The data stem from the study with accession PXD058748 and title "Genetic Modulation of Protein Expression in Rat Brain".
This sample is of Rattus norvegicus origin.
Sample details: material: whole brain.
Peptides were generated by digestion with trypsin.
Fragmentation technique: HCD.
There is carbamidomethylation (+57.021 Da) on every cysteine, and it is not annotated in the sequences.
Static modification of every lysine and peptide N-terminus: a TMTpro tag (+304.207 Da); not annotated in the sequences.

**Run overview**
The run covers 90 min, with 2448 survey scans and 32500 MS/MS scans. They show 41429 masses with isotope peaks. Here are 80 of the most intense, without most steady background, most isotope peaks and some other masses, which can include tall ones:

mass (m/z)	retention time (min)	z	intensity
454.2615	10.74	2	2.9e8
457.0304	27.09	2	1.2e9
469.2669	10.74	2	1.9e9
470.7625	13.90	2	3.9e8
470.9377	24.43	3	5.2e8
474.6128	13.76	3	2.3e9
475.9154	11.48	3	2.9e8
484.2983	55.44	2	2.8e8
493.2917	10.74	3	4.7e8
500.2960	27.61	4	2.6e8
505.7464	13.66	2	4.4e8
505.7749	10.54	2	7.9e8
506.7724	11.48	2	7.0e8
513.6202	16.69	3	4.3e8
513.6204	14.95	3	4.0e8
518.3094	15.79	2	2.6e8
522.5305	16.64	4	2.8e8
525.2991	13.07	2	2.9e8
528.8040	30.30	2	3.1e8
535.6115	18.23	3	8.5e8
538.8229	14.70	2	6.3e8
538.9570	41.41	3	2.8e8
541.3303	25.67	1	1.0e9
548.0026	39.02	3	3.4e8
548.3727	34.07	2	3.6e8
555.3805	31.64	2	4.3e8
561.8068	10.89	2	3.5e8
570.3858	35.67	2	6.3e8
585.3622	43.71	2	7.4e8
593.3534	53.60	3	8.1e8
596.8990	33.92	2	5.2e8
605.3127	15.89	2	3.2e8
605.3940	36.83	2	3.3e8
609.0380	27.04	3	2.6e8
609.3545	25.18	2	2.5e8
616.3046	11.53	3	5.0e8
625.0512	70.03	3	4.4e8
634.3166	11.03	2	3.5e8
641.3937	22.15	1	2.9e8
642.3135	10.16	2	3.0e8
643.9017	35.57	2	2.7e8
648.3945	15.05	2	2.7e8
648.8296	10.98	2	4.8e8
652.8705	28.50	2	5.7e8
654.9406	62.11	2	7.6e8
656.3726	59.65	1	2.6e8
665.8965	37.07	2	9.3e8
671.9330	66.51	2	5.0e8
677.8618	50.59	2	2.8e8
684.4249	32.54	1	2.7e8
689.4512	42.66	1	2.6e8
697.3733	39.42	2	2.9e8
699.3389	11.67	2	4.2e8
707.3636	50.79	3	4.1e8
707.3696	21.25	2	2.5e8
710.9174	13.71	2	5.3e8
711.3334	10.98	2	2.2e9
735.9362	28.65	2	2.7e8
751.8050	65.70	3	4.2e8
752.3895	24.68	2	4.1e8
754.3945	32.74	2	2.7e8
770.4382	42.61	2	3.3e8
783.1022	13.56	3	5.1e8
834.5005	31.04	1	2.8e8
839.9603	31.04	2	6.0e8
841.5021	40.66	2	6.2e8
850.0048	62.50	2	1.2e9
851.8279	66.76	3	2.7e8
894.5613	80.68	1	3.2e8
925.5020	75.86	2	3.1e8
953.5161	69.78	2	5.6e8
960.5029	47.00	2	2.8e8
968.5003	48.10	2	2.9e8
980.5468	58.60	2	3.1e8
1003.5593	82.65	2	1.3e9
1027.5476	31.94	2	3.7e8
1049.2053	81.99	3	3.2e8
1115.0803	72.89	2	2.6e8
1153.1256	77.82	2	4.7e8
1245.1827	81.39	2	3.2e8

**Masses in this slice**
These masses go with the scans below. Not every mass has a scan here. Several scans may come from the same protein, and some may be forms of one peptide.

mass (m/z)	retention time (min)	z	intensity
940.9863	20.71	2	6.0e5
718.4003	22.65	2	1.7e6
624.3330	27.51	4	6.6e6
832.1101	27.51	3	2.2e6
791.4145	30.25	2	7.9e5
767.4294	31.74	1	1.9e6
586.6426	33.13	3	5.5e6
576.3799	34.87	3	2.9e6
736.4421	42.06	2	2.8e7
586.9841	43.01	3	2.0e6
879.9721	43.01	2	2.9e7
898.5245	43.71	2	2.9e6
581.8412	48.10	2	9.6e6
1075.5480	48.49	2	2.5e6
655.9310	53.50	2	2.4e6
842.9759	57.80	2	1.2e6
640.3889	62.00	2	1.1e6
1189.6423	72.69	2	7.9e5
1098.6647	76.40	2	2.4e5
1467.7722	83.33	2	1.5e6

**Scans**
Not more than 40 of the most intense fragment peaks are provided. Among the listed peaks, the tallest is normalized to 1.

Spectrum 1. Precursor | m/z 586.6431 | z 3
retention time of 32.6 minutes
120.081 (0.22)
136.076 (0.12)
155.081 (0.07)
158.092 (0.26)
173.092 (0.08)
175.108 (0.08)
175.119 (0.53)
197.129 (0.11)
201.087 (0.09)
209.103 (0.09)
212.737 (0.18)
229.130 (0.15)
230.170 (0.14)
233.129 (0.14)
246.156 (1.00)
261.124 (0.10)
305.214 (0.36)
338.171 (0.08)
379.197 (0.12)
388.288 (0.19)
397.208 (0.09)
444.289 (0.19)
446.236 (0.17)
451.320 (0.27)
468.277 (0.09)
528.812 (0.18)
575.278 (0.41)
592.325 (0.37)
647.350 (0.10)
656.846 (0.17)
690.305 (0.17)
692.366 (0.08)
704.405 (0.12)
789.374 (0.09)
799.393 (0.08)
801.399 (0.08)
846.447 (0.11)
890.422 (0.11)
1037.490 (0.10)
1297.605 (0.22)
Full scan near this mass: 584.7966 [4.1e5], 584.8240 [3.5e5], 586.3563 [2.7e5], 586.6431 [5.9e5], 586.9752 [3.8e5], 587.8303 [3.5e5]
First choice: RPYFTVDEAEAR, probability 99%
Peak annotations: 120.081 imm(F), 136.076 imm(Y), 158.092 y1-NH3, 173.092 internal-EA-CO, 175.119 y1, 201.087 internal-EA, 229.130 y2-NH3, 233.129 internal-PY-CO, 246.156 y2, 261.124 internal-PY, 305.214 whole tag, 446.236 y4, 575.278 y5, 592.325 b7++, 656.846 b8++, 690.305 y6, 692.366 b9++, 704.405 b3-NH3, 789.374 y7, 890.422 y8, 1037.490 y9, 1297.605 y11

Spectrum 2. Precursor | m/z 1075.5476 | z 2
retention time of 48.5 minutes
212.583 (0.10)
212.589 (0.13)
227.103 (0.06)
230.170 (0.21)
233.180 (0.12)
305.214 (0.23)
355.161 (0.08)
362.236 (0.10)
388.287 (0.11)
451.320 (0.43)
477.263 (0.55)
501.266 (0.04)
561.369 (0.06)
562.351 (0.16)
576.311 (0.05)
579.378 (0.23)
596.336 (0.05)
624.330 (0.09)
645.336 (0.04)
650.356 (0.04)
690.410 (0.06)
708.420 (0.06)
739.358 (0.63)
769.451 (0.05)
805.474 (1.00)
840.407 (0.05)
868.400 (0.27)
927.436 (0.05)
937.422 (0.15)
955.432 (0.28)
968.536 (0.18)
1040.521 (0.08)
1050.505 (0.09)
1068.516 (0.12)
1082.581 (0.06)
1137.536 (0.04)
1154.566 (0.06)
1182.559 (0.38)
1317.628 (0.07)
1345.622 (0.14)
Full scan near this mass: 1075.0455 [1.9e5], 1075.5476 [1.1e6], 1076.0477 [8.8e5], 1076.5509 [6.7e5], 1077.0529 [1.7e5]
First choice: GDFDESLNYPEQK, probability 99%
Peak annotations: 227.103 internal-PE, 305.214 whole tag, 355.161 internal-PEQ, 362.236 b1, 451.320 y1, 477.263 b2, 561.369 y2-H2O, 562.351 y2-NH3, 579.378 y2, 596.336 a3, 624.330 b3, 690.410 y3-H2O, 708.420 y3, 739.358 b4, 805.474 y4, 840.407 a5, 868.400 b5, 927.436 a6, 937.422 b6-H2O, 955.432 b6, 968.536 y5, 1040.521 a7, 1050.505 b7-H2O, 1068.516 b7, 1082.581 y6, 1154.566 a8, 1182.559 b8, 1317.628 a9, 1345.622 b9

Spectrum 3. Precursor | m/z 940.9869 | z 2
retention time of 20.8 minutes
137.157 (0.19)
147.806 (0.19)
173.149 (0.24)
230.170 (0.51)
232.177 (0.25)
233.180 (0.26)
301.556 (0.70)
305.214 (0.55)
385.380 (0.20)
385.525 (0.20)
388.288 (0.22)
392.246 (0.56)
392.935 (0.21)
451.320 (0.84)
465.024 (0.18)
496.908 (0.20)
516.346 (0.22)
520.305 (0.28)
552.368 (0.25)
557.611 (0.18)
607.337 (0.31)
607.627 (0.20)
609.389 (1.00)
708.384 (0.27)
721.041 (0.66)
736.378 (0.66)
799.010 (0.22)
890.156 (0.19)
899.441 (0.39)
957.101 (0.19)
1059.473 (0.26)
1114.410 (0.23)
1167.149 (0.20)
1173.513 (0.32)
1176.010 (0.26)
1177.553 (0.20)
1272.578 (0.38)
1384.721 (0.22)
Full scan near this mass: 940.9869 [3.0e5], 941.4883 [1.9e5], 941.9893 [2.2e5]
First choice: SQSEYCNVGTK, probability 99%
Peak annotations: 305.214 whole tag, 392.246 b1, 451.320 y1, 520.305 b2, 552.368 y2, 607.337 b3, 609.389 y3, 708.384 a4, 736.378 b4, 899.441 b5, 1059.473 b6, 1173.513 b7, 1272.578 b8

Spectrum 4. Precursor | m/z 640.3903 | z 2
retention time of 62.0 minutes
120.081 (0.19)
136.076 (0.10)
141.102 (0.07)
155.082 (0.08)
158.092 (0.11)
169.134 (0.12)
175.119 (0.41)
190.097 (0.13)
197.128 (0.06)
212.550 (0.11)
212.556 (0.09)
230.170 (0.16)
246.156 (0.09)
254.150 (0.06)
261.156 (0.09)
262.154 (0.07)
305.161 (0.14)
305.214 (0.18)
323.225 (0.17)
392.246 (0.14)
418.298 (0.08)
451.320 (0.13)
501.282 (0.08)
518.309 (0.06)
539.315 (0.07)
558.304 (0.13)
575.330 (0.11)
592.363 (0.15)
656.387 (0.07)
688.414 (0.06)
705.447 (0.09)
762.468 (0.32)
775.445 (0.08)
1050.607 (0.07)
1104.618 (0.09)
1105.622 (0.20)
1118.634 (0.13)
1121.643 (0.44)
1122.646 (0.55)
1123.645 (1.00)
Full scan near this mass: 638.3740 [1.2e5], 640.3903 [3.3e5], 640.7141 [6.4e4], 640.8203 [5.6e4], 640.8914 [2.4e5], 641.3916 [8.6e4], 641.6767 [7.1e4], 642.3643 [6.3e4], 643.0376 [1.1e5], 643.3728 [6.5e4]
First choice: SLSLGPVFR, probability 99%
Peak annotations: 120.081 imm(F), 158.092 y1-NH3, 175.119 y1, 254.150 internal-GPV, 305.161 y2-NH3, 305.214 whole tag, 392.246 b1, 501.282 y4-NH3, 518.309 y4, 558.304 y5-NH3, 575.330 y5, 592.363 b3, 688.414 y6, 705.447 b4, 762.468 b5, 775.445 y7

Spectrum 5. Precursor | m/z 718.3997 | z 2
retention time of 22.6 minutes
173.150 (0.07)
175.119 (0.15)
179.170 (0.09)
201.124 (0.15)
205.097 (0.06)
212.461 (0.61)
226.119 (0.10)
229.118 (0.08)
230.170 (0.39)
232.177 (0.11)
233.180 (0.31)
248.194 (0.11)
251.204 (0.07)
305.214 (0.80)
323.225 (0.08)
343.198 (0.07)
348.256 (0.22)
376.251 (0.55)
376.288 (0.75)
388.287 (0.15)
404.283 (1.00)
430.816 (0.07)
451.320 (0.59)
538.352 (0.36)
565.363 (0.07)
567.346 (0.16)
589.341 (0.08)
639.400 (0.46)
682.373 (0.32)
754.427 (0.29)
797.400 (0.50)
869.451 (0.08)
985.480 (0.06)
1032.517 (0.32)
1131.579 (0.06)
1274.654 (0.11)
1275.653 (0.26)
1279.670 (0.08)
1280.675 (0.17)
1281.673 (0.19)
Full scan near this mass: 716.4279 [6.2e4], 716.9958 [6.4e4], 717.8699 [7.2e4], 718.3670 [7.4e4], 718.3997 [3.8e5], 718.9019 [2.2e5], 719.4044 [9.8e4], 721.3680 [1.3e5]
First choice: VYDDTSK, probability 99%
Peak annotations: 305.214 whole tag, 376.288 a1, 404.283 b1, 451.320 y1, 538.352 y2, 567.346 b2, 639.400 y3, 682.373 b3, 754.427 y4, 797.400 b4, 869.451 y5, 985.480 b6, 1032.517 y6

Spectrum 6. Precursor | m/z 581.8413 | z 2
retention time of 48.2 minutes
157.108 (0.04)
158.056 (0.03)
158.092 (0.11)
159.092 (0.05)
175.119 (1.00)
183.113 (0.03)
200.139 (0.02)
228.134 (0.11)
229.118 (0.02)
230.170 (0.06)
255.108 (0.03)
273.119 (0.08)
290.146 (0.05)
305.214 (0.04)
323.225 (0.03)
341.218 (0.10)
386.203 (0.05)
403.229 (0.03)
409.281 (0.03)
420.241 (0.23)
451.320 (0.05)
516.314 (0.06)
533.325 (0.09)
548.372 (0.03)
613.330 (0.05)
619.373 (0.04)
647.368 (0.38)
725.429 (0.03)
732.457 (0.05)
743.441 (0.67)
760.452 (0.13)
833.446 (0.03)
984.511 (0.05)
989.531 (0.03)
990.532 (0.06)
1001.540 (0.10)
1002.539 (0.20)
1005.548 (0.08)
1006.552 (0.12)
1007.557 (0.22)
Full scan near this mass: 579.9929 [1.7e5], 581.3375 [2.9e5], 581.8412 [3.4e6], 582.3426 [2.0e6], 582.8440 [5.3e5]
First choice: DLNLLDR, probability 99%
Peak annotations: 157.108 y1-H2O, 158.092 y1-NH3, 175.119 y1, 200.139 internal-LN-CO, 228.134 internal-LN, 229.118 internal-LD, 273.119 y2-NH3, 290.146 y2, 305.214 whole tag, 341.218 internal-LNL, 386.203 y3-NH3, 403.229 y3, 420.241 b1, 516.314 y4, 533.325 b2, 613.330 y5-NH3, 619.373 a3, 647.368 b3, 725.429 y6-H2O, 732.457 a4, 743.441 y6, 760.452 b4

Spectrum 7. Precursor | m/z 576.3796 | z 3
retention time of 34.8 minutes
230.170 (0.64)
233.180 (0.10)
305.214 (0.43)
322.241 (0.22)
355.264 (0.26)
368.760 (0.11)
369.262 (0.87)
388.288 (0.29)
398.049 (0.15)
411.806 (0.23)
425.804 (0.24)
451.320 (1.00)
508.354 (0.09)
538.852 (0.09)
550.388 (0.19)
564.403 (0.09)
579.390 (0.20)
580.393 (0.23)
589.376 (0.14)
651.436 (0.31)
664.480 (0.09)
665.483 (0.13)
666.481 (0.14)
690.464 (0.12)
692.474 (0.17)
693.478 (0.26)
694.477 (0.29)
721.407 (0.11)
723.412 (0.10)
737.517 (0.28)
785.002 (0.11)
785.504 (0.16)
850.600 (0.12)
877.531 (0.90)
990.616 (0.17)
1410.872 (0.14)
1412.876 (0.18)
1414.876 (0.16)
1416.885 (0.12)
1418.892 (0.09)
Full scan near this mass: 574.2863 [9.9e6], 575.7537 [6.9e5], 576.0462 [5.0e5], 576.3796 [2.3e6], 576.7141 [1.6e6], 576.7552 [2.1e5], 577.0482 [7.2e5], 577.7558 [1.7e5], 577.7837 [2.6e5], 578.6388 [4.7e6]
First choice: KIPETVK, probability 99%
Peak annotations: 305.214 whole tag, 369.262 b1++, 425.804 b2++, 451.320 y1, 538.852 b4++, 550.388 y2, 589.376 b5++, 651.436 y3, 737.517 b1, 850.600 b2, 877.531 y5, 990.616 y6

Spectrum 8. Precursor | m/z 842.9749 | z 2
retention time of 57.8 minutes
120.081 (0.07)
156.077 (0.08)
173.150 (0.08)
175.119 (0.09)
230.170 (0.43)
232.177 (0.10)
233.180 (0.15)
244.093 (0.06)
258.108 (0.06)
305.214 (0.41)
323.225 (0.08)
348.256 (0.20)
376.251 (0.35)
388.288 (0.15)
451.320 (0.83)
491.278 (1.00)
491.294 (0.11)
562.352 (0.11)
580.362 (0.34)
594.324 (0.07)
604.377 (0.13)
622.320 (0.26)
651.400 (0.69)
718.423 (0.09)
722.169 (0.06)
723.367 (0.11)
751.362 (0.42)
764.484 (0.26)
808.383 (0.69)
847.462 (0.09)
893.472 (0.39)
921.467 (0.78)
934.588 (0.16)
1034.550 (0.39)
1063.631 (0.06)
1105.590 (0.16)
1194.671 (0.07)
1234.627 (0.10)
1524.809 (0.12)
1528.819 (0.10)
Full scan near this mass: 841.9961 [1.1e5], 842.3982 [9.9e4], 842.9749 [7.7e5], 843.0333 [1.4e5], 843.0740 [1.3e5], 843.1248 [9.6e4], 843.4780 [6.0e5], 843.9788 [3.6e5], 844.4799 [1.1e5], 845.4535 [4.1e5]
First choice: ADMEGLIAEK, probability 99%
Peak annotations: 305.214 whole tag, 348.256 a1, 376.251 b1, 451.320 y1, 491.278 b2, 562.352 y2-H2O, 580.362 y2, 594.324 a3, 622.320 b3, 651.400 y3, 723.367 a4, 751.362 b4, 764.484 y4, 808.383 b5, 893.472 a6, 921.467 b6, 934.588 y6, 1034.550 b7, 1063.631 y7, 1105.590 b8, 1194.671 y8, 1234.627 b9

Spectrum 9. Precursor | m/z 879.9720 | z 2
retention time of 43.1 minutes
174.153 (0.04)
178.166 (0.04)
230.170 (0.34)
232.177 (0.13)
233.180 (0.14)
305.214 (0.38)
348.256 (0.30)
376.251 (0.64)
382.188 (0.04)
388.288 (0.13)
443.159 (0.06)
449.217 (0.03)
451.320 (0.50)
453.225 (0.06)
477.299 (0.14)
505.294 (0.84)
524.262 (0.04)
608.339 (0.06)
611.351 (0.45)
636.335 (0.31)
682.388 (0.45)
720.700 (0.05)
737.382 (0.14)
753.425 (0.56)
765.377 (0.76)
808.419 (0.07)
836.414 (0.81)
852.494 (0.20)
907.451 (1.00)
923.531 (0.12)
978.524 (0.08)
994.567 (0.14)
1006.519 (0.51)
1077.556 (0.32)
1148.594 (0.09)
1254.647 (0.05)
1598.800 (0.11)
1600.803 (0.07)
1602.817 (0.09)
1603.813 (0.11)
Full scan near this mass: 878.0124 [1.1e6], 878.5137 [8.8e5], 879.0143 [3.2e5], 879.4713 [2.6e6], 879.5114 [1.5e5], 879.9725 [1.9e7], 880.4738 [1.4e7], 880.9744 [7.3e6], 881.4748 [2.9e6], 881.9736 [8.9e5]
First choice: AEMEAAVAACK, probability 99%
Peak annotations: 305.214 whole tag, 348.256 a1, 376.251 b1, 451.320 y1, 477.299 a2, 505.294 b2, 608.339 a3, 611.351 y2, 636.335 b3, 682.388 y3, 737.382 a4, 753.425 y4, 765.377 b4, 808.419 a5, 836.414 b5, 852.494 y5, 907.451 b6, 923.531 y6, 978.524 a7, 994.567 y7, 1006.519 b7, 1077.556 b8, 1148.594 b9, 1254.647 y9

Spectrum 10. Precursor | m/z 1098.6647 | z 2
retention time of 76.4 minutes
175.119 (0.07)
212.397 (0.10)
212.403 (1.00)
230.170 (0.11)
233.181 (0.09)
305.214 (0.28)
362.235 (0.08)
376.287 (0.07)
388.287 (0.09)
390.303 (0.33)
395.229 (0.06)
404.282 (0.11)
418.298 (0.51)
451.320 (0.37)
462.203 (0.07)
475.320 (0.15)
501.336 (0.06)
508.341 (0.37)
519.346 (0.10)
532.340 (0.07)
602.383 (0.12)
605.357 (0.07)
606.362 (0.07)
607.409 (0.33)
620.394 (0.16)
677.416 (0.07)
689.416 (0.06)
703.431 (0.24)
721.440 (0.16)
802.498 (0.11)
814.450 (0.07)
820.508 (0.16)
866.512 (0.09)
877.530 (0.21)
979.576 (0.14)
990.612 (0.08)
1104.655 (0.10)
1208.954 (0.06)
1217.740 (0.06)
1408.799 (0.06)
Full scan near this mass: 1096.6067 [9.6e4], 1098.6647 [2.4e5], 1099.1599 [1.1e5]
First choice: ITTTVGLNIGTVDVGK, probability 90%
Peak annotations: 305.214 whole tag, 390.303 a1, 418.298 b1, 451.320 y1, 501.336 b2-H2O, 508.341 y2, 519.346 b2, 602.383 b3-H2O, 607.409 y3, 620.394 b3, 703.431 b4-H2O, 721.440 b4, 802.498 b5-H2O, 820.508 b5, 877.530 b6, 979.576 y7, 990.612 b7, 1104.655 b8, 1217.740 b9

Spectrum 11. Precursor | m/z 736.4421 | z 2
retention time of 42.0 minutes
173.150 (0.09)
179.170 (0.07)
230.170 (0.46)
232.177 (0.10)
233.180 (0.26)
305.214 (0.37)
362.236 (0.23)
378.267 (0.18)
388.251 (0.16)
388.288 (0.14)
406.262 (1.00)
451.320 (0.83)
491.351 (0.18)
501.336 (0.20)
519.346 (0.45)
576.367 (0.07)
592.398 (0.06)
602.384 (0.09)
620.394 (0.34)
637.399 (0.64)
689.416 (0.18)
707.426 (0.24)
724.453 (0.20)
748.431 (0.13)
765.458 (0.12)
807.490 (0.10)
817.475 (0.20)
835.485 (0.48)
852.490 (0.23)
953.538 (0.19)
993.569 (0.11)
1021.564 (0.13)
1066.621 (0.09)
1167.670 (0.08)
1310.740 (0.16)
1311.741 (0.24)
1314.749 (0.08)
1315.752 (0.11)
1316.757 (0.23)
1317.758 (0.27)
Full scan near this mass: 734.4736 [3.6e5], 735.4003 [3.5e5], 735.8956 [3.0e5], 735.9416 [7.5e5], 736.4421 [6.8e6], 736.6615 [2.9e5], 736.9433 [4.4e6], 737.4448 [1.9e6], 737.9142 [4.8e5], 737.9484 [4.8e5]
First choice: TITSQWK, probability 90%; TLTSQWK, probability 10%
Leucine and isoleucine cannot be told apart here.
Peak annotations (top candidate): 305.214 whole tag, 378.267 a1, 406.262 b1, 451.320 y1, 491.351 a2, 501.336 b2-H2O, 519.346 b2, 592.398 a3, 602.384 b3-H2O, 620.394 b3, 637.399 y2, 689.416 b4-H2O, 707.426 b4, 748.431 y3-NH3, 765.458 y3, 807.490 a5, 817.475 b5-H2O, 835.485 b5, 852.490 y4, 953.538 y5, 993.569 a6, 1021.564 b6, 1066.621 y6

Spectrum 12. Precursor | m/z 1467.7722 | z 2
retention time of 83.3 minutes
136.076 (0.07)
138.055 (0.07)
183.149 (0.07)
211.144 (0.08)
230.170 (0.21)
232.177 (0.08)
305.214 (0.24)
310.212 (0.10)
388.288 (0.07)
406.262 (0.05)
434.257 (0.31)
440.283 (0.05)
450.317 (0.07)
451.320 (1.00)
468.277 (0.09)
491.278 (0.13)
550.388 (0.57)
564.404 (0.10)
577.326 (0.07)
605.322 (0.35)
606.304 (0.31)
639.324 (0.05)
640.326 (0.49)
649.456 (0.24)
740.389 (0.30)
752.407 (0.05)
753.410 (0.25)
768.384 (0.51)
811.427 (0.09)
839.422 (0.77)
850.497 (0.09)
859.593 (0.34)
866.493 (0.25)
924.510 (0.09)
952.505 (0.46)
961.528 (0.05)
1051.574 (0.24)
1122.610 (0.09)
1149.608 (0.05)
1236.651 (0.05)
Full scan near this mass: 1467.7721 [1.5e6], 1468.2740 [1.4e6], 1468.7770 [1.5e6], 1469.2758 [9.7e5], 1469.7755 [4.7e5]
First choice: EGNYAIVANVESMDYDPLVVK, probability 99%
Peak annotations: 136.076 imm(Y), 183.149 internal-PL-CO, 211.144 internal-PL, 305.214 whole tag, 310.212 internal-PLV, 406.262 a1, 434.257 b1, 451.320 y1, 491.278 b2, 550.388 y2, 577.326 a3, 605.322 b3, 649.456 y3, 740.389 a4, 768.384 b4, 811.427 a5, 839.422 b5, 859.593 y5, 924.510 a6, 952.505 b6, 1051.574 b7, 1122.610 b8, 1236.651 b9

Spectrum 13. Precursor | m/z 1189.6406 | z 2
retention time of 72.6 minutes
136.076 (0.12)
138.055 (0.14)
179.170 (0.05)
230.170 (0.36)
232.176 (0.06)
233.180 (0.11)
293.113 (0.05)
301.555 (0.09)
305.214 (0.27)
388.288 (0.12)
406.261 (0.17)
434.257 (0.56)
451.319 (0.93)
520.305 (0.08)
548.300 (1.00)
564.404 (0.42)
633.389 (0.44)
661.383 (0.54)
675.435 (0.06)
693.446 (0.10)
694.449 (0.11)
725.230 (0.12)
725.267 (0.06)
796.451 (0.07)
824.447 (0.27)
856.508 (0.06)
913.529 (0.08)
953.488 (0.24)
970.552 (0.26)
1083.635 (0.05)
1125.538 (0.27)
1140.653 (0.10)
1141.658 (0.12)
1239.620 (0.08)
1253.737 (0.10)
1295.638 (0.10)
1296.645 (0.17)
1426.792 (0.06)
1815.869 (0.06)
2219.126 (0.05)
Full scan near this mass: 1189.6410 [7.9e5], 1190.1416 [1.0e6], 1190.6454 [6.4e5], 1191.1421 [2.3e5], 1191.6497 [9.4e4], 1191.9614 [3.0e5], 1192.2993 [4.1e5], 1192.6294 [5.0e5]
First choice: ENIYEGDLGLGGYELK, probability 99%
Peak annotations: 136.076 imm(Y), 293.113 internal-YE, 305.214 whole tag, 406.261 a1, 434.257 b1, 451.319 y1, 520.305 a2, 548.300 b2, 564.404 y2, 633.389 a3, 661.383 b3, 675.435 y3-H2O, 693.446 y3, 796.451 a4, 824.447 b4, 856.508 y4, 913.529 y5, 953.488 b5, 970.552 y6, 1083.635 y7, 1125.538 b7, 1140.653 y8, 1141.658 y8 M+1, 1253.737 y9, 1295.638 b9

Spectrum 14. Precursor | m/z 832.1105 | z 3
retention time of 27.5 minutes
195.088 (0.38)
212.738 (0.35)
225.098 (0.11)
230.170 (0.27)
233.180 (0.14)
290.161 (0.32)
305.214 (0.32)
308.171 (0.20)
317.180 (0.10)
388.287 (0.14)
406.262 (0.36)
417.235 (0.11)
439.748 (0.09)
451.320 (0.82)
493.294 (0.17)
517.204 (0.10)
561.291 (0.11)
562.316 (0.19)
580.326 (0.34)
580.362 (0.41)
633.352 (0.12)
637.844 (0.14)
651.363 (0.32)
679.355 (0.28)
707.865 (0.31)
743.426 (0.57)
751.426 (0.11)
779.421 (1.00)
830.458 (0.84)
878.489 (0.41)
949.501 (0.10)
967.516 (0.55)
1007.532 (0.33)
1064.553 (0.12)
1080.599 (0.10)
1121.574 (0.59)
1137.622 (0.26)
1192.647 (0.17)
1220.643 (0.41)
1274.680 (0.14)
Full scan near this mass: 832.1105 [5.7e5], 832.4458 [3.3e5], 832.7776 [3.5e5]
First choice: TSSAQVEGGVHGLHSYEK, probability 99%
Peak annotations: 195.088 internal-HG, 225.098 internal-HS, 305.214 whole tag, 308.171 internal-HGL, 406.262 b1, 451.320 y1, 493.294 b2, 517.204 internal-HSYE, 562.316 b3-H2O, 580.326 b3, 580.362 y2, 633.352 b4-H2O, 637.844 y8++, 651.363 b4, 679.355 b11++, 707.865 b12++, 743.426 y3, 751.426 a5, 779.421 b5, 830.458 y4, 878.489 b6, 949.501 y5-H2O, 967.516 y5, 1007.532 b7, 1064.553 b8, 1080.599 y6, 1121.574 b9, 1137.622 y7, 1192.647 a10, 1220.643 b10, 1274.680 y8

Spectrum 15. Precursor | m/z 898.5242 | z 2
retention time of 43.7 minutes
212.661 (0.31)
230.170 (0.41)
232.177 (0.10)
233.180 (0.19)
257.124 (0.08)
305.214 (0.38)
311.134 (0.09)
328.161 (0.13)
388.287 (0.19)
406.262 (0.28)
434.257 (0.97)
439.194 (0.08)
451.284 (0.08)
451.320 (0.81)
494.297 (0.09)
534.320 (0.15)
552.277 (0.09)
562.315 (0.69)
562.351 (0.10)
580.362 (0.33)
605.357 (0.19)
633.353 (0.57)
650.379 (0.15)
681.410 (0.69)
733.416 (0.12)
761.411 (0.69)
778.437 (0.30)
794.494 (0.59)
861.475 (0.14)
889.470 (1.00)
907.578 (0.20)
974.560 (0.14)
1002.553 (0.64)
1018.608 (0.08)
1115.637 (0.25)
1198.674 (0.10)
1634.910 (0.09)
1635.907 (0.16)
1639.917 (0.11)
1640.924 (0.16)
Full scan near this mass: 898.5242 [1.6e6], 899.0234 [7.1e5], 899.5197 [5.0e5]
First choice: EQAQQILTEK, probability 99%
Peak annotations: 257.124 internal-QQ, 305.214 whole tag, 328.161 internal-QAQ, 406.262 a1, 434.257 b1, 451.320 y1, 534.320 a2, 562.315 b2, 562.351 y2-H2O, 580.362 y2, 605.357 a3, 633.353 b3, 681.410 y3, 733.416 a4, 761.411 b4, 794.494 y4, 861.475 a5, 889.470 b5, 907.578 y5, 974.560 a6, 1002.553 b6, 1018.608 y6-NH3, 1115.637 b7, 1198.674 b8-H2O

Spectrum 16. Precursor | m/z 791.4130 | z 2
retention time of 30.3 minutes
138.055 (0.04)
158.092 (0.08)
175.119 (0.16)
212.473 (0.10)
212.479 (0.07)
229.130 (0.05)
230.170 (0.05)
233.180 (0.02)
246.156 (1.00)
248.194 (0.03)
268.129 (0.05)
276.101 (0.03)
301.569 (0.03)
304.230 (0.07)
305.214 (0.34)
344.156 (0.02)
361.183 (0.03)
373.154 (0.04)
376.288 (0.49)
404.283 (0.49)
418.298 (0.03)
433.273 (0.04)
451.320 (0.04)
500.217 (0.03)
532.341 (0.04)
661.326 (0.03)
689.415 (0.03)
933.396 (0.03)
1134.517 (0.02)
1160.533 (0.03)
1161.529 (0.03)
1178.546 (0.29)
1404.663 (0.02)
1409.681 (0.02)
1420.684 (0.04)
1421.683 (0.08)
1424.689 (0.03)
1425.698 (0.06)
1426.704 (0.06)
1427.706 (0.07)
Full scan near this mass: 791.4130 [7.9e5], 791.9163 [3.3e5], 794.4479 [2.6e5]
First choice: VPSTMTGSGVDAR, probability 99%
Peak annotations: 158.092 y1-NH3, 175.119 y1, 229.130 y2-NH3, 246.156 y2, 305.214 whole tag, 344.156 y3-NH3, 361.183 y3, 376.288 a1, 404.283 b1, 661.326 y7, 689.415 b4, 1160.533 y12-H2O, 1161.529 y12-NH3, 1178.546 y12

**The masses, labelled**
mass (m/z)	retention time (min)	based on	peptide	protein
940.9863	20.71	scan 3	SQSEYCNVGTK	Wdfy3
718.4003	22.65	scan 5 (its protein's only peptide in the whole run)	VYDDTSK	Evl (rests on one peptide)
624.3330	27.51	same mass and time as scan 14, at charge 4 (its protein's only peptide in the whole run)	TSSAQVEGGVHGLHSYEK	Impdh2 (rests on one peptide)
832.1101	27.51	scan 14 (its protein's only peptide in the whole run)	TSSAQVEGGVHGLHSYEK	Impdh2 (rests on one peptide)
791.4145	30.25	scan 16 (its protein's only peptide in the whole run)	VPSTMTGSGVDAR	Atg9a (rests on one peptide)
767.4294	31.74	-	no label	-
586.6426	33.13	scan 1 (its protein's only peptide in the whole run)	RPYFTVDEAEAR	Nectin1 (rests on one peptide)
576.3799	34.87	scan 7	KIPETVK	Exoc4
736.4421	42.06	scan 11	TITSQWK	Aldh6a1
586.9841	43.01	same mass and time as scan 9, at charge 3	AEMEAAVAACK	Aldh6a1
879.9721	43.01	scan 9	AEMEAAVAACK	Aldh6a1
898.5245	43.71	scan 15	EQAQQILTEK	Golga4
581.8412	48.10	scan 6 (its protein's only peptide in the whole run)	DLNLLDR	Cyp51a1 (rests on one peptide)
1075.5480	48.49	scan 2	GDFDESLNYPEQK	Vps29
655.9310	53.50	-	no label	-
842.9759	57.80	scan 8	ADMEGLIAEK	Golga4
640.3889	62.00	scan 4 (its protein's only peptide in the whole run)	SLSLGPVFR	Ripor1 (rests on one peptide)
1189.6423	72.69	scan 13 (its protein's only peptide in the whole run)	ENIYEGDLGLGGYELK	Slc9a9 (rests on one peptide)
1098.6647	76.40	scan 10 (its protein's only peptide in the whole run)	ITTTVGLNIGTVDVGK	Arfrp1 (rests on one peptide)
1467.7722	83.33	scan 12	EGNYAIVANVESMDYDPLVVK	Exoc4

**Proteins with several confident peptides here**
- Scans 7 and 12: 2 peptides of Exocyst complex component 4 (Exoc4, Q62824). These scans cover residues 292-298 and 797-817 of its 975 residues.
- Scans 8 and 15: 2 peptides of Golgin subfamily A member 4 (Golga4, Q5U4E6). These scans cover residues 942-951 and 1352-1361 of its 2259 residues.
- Scans 9 and 11: 2 peptides of Methylmalonate-semialdehyde/malonate-semialdehyde dehydrogenase [acylating], mitochondrial (Aldh6a1, Q02253). These scans cover residues 77-87 and 511-517 of its 535 residues.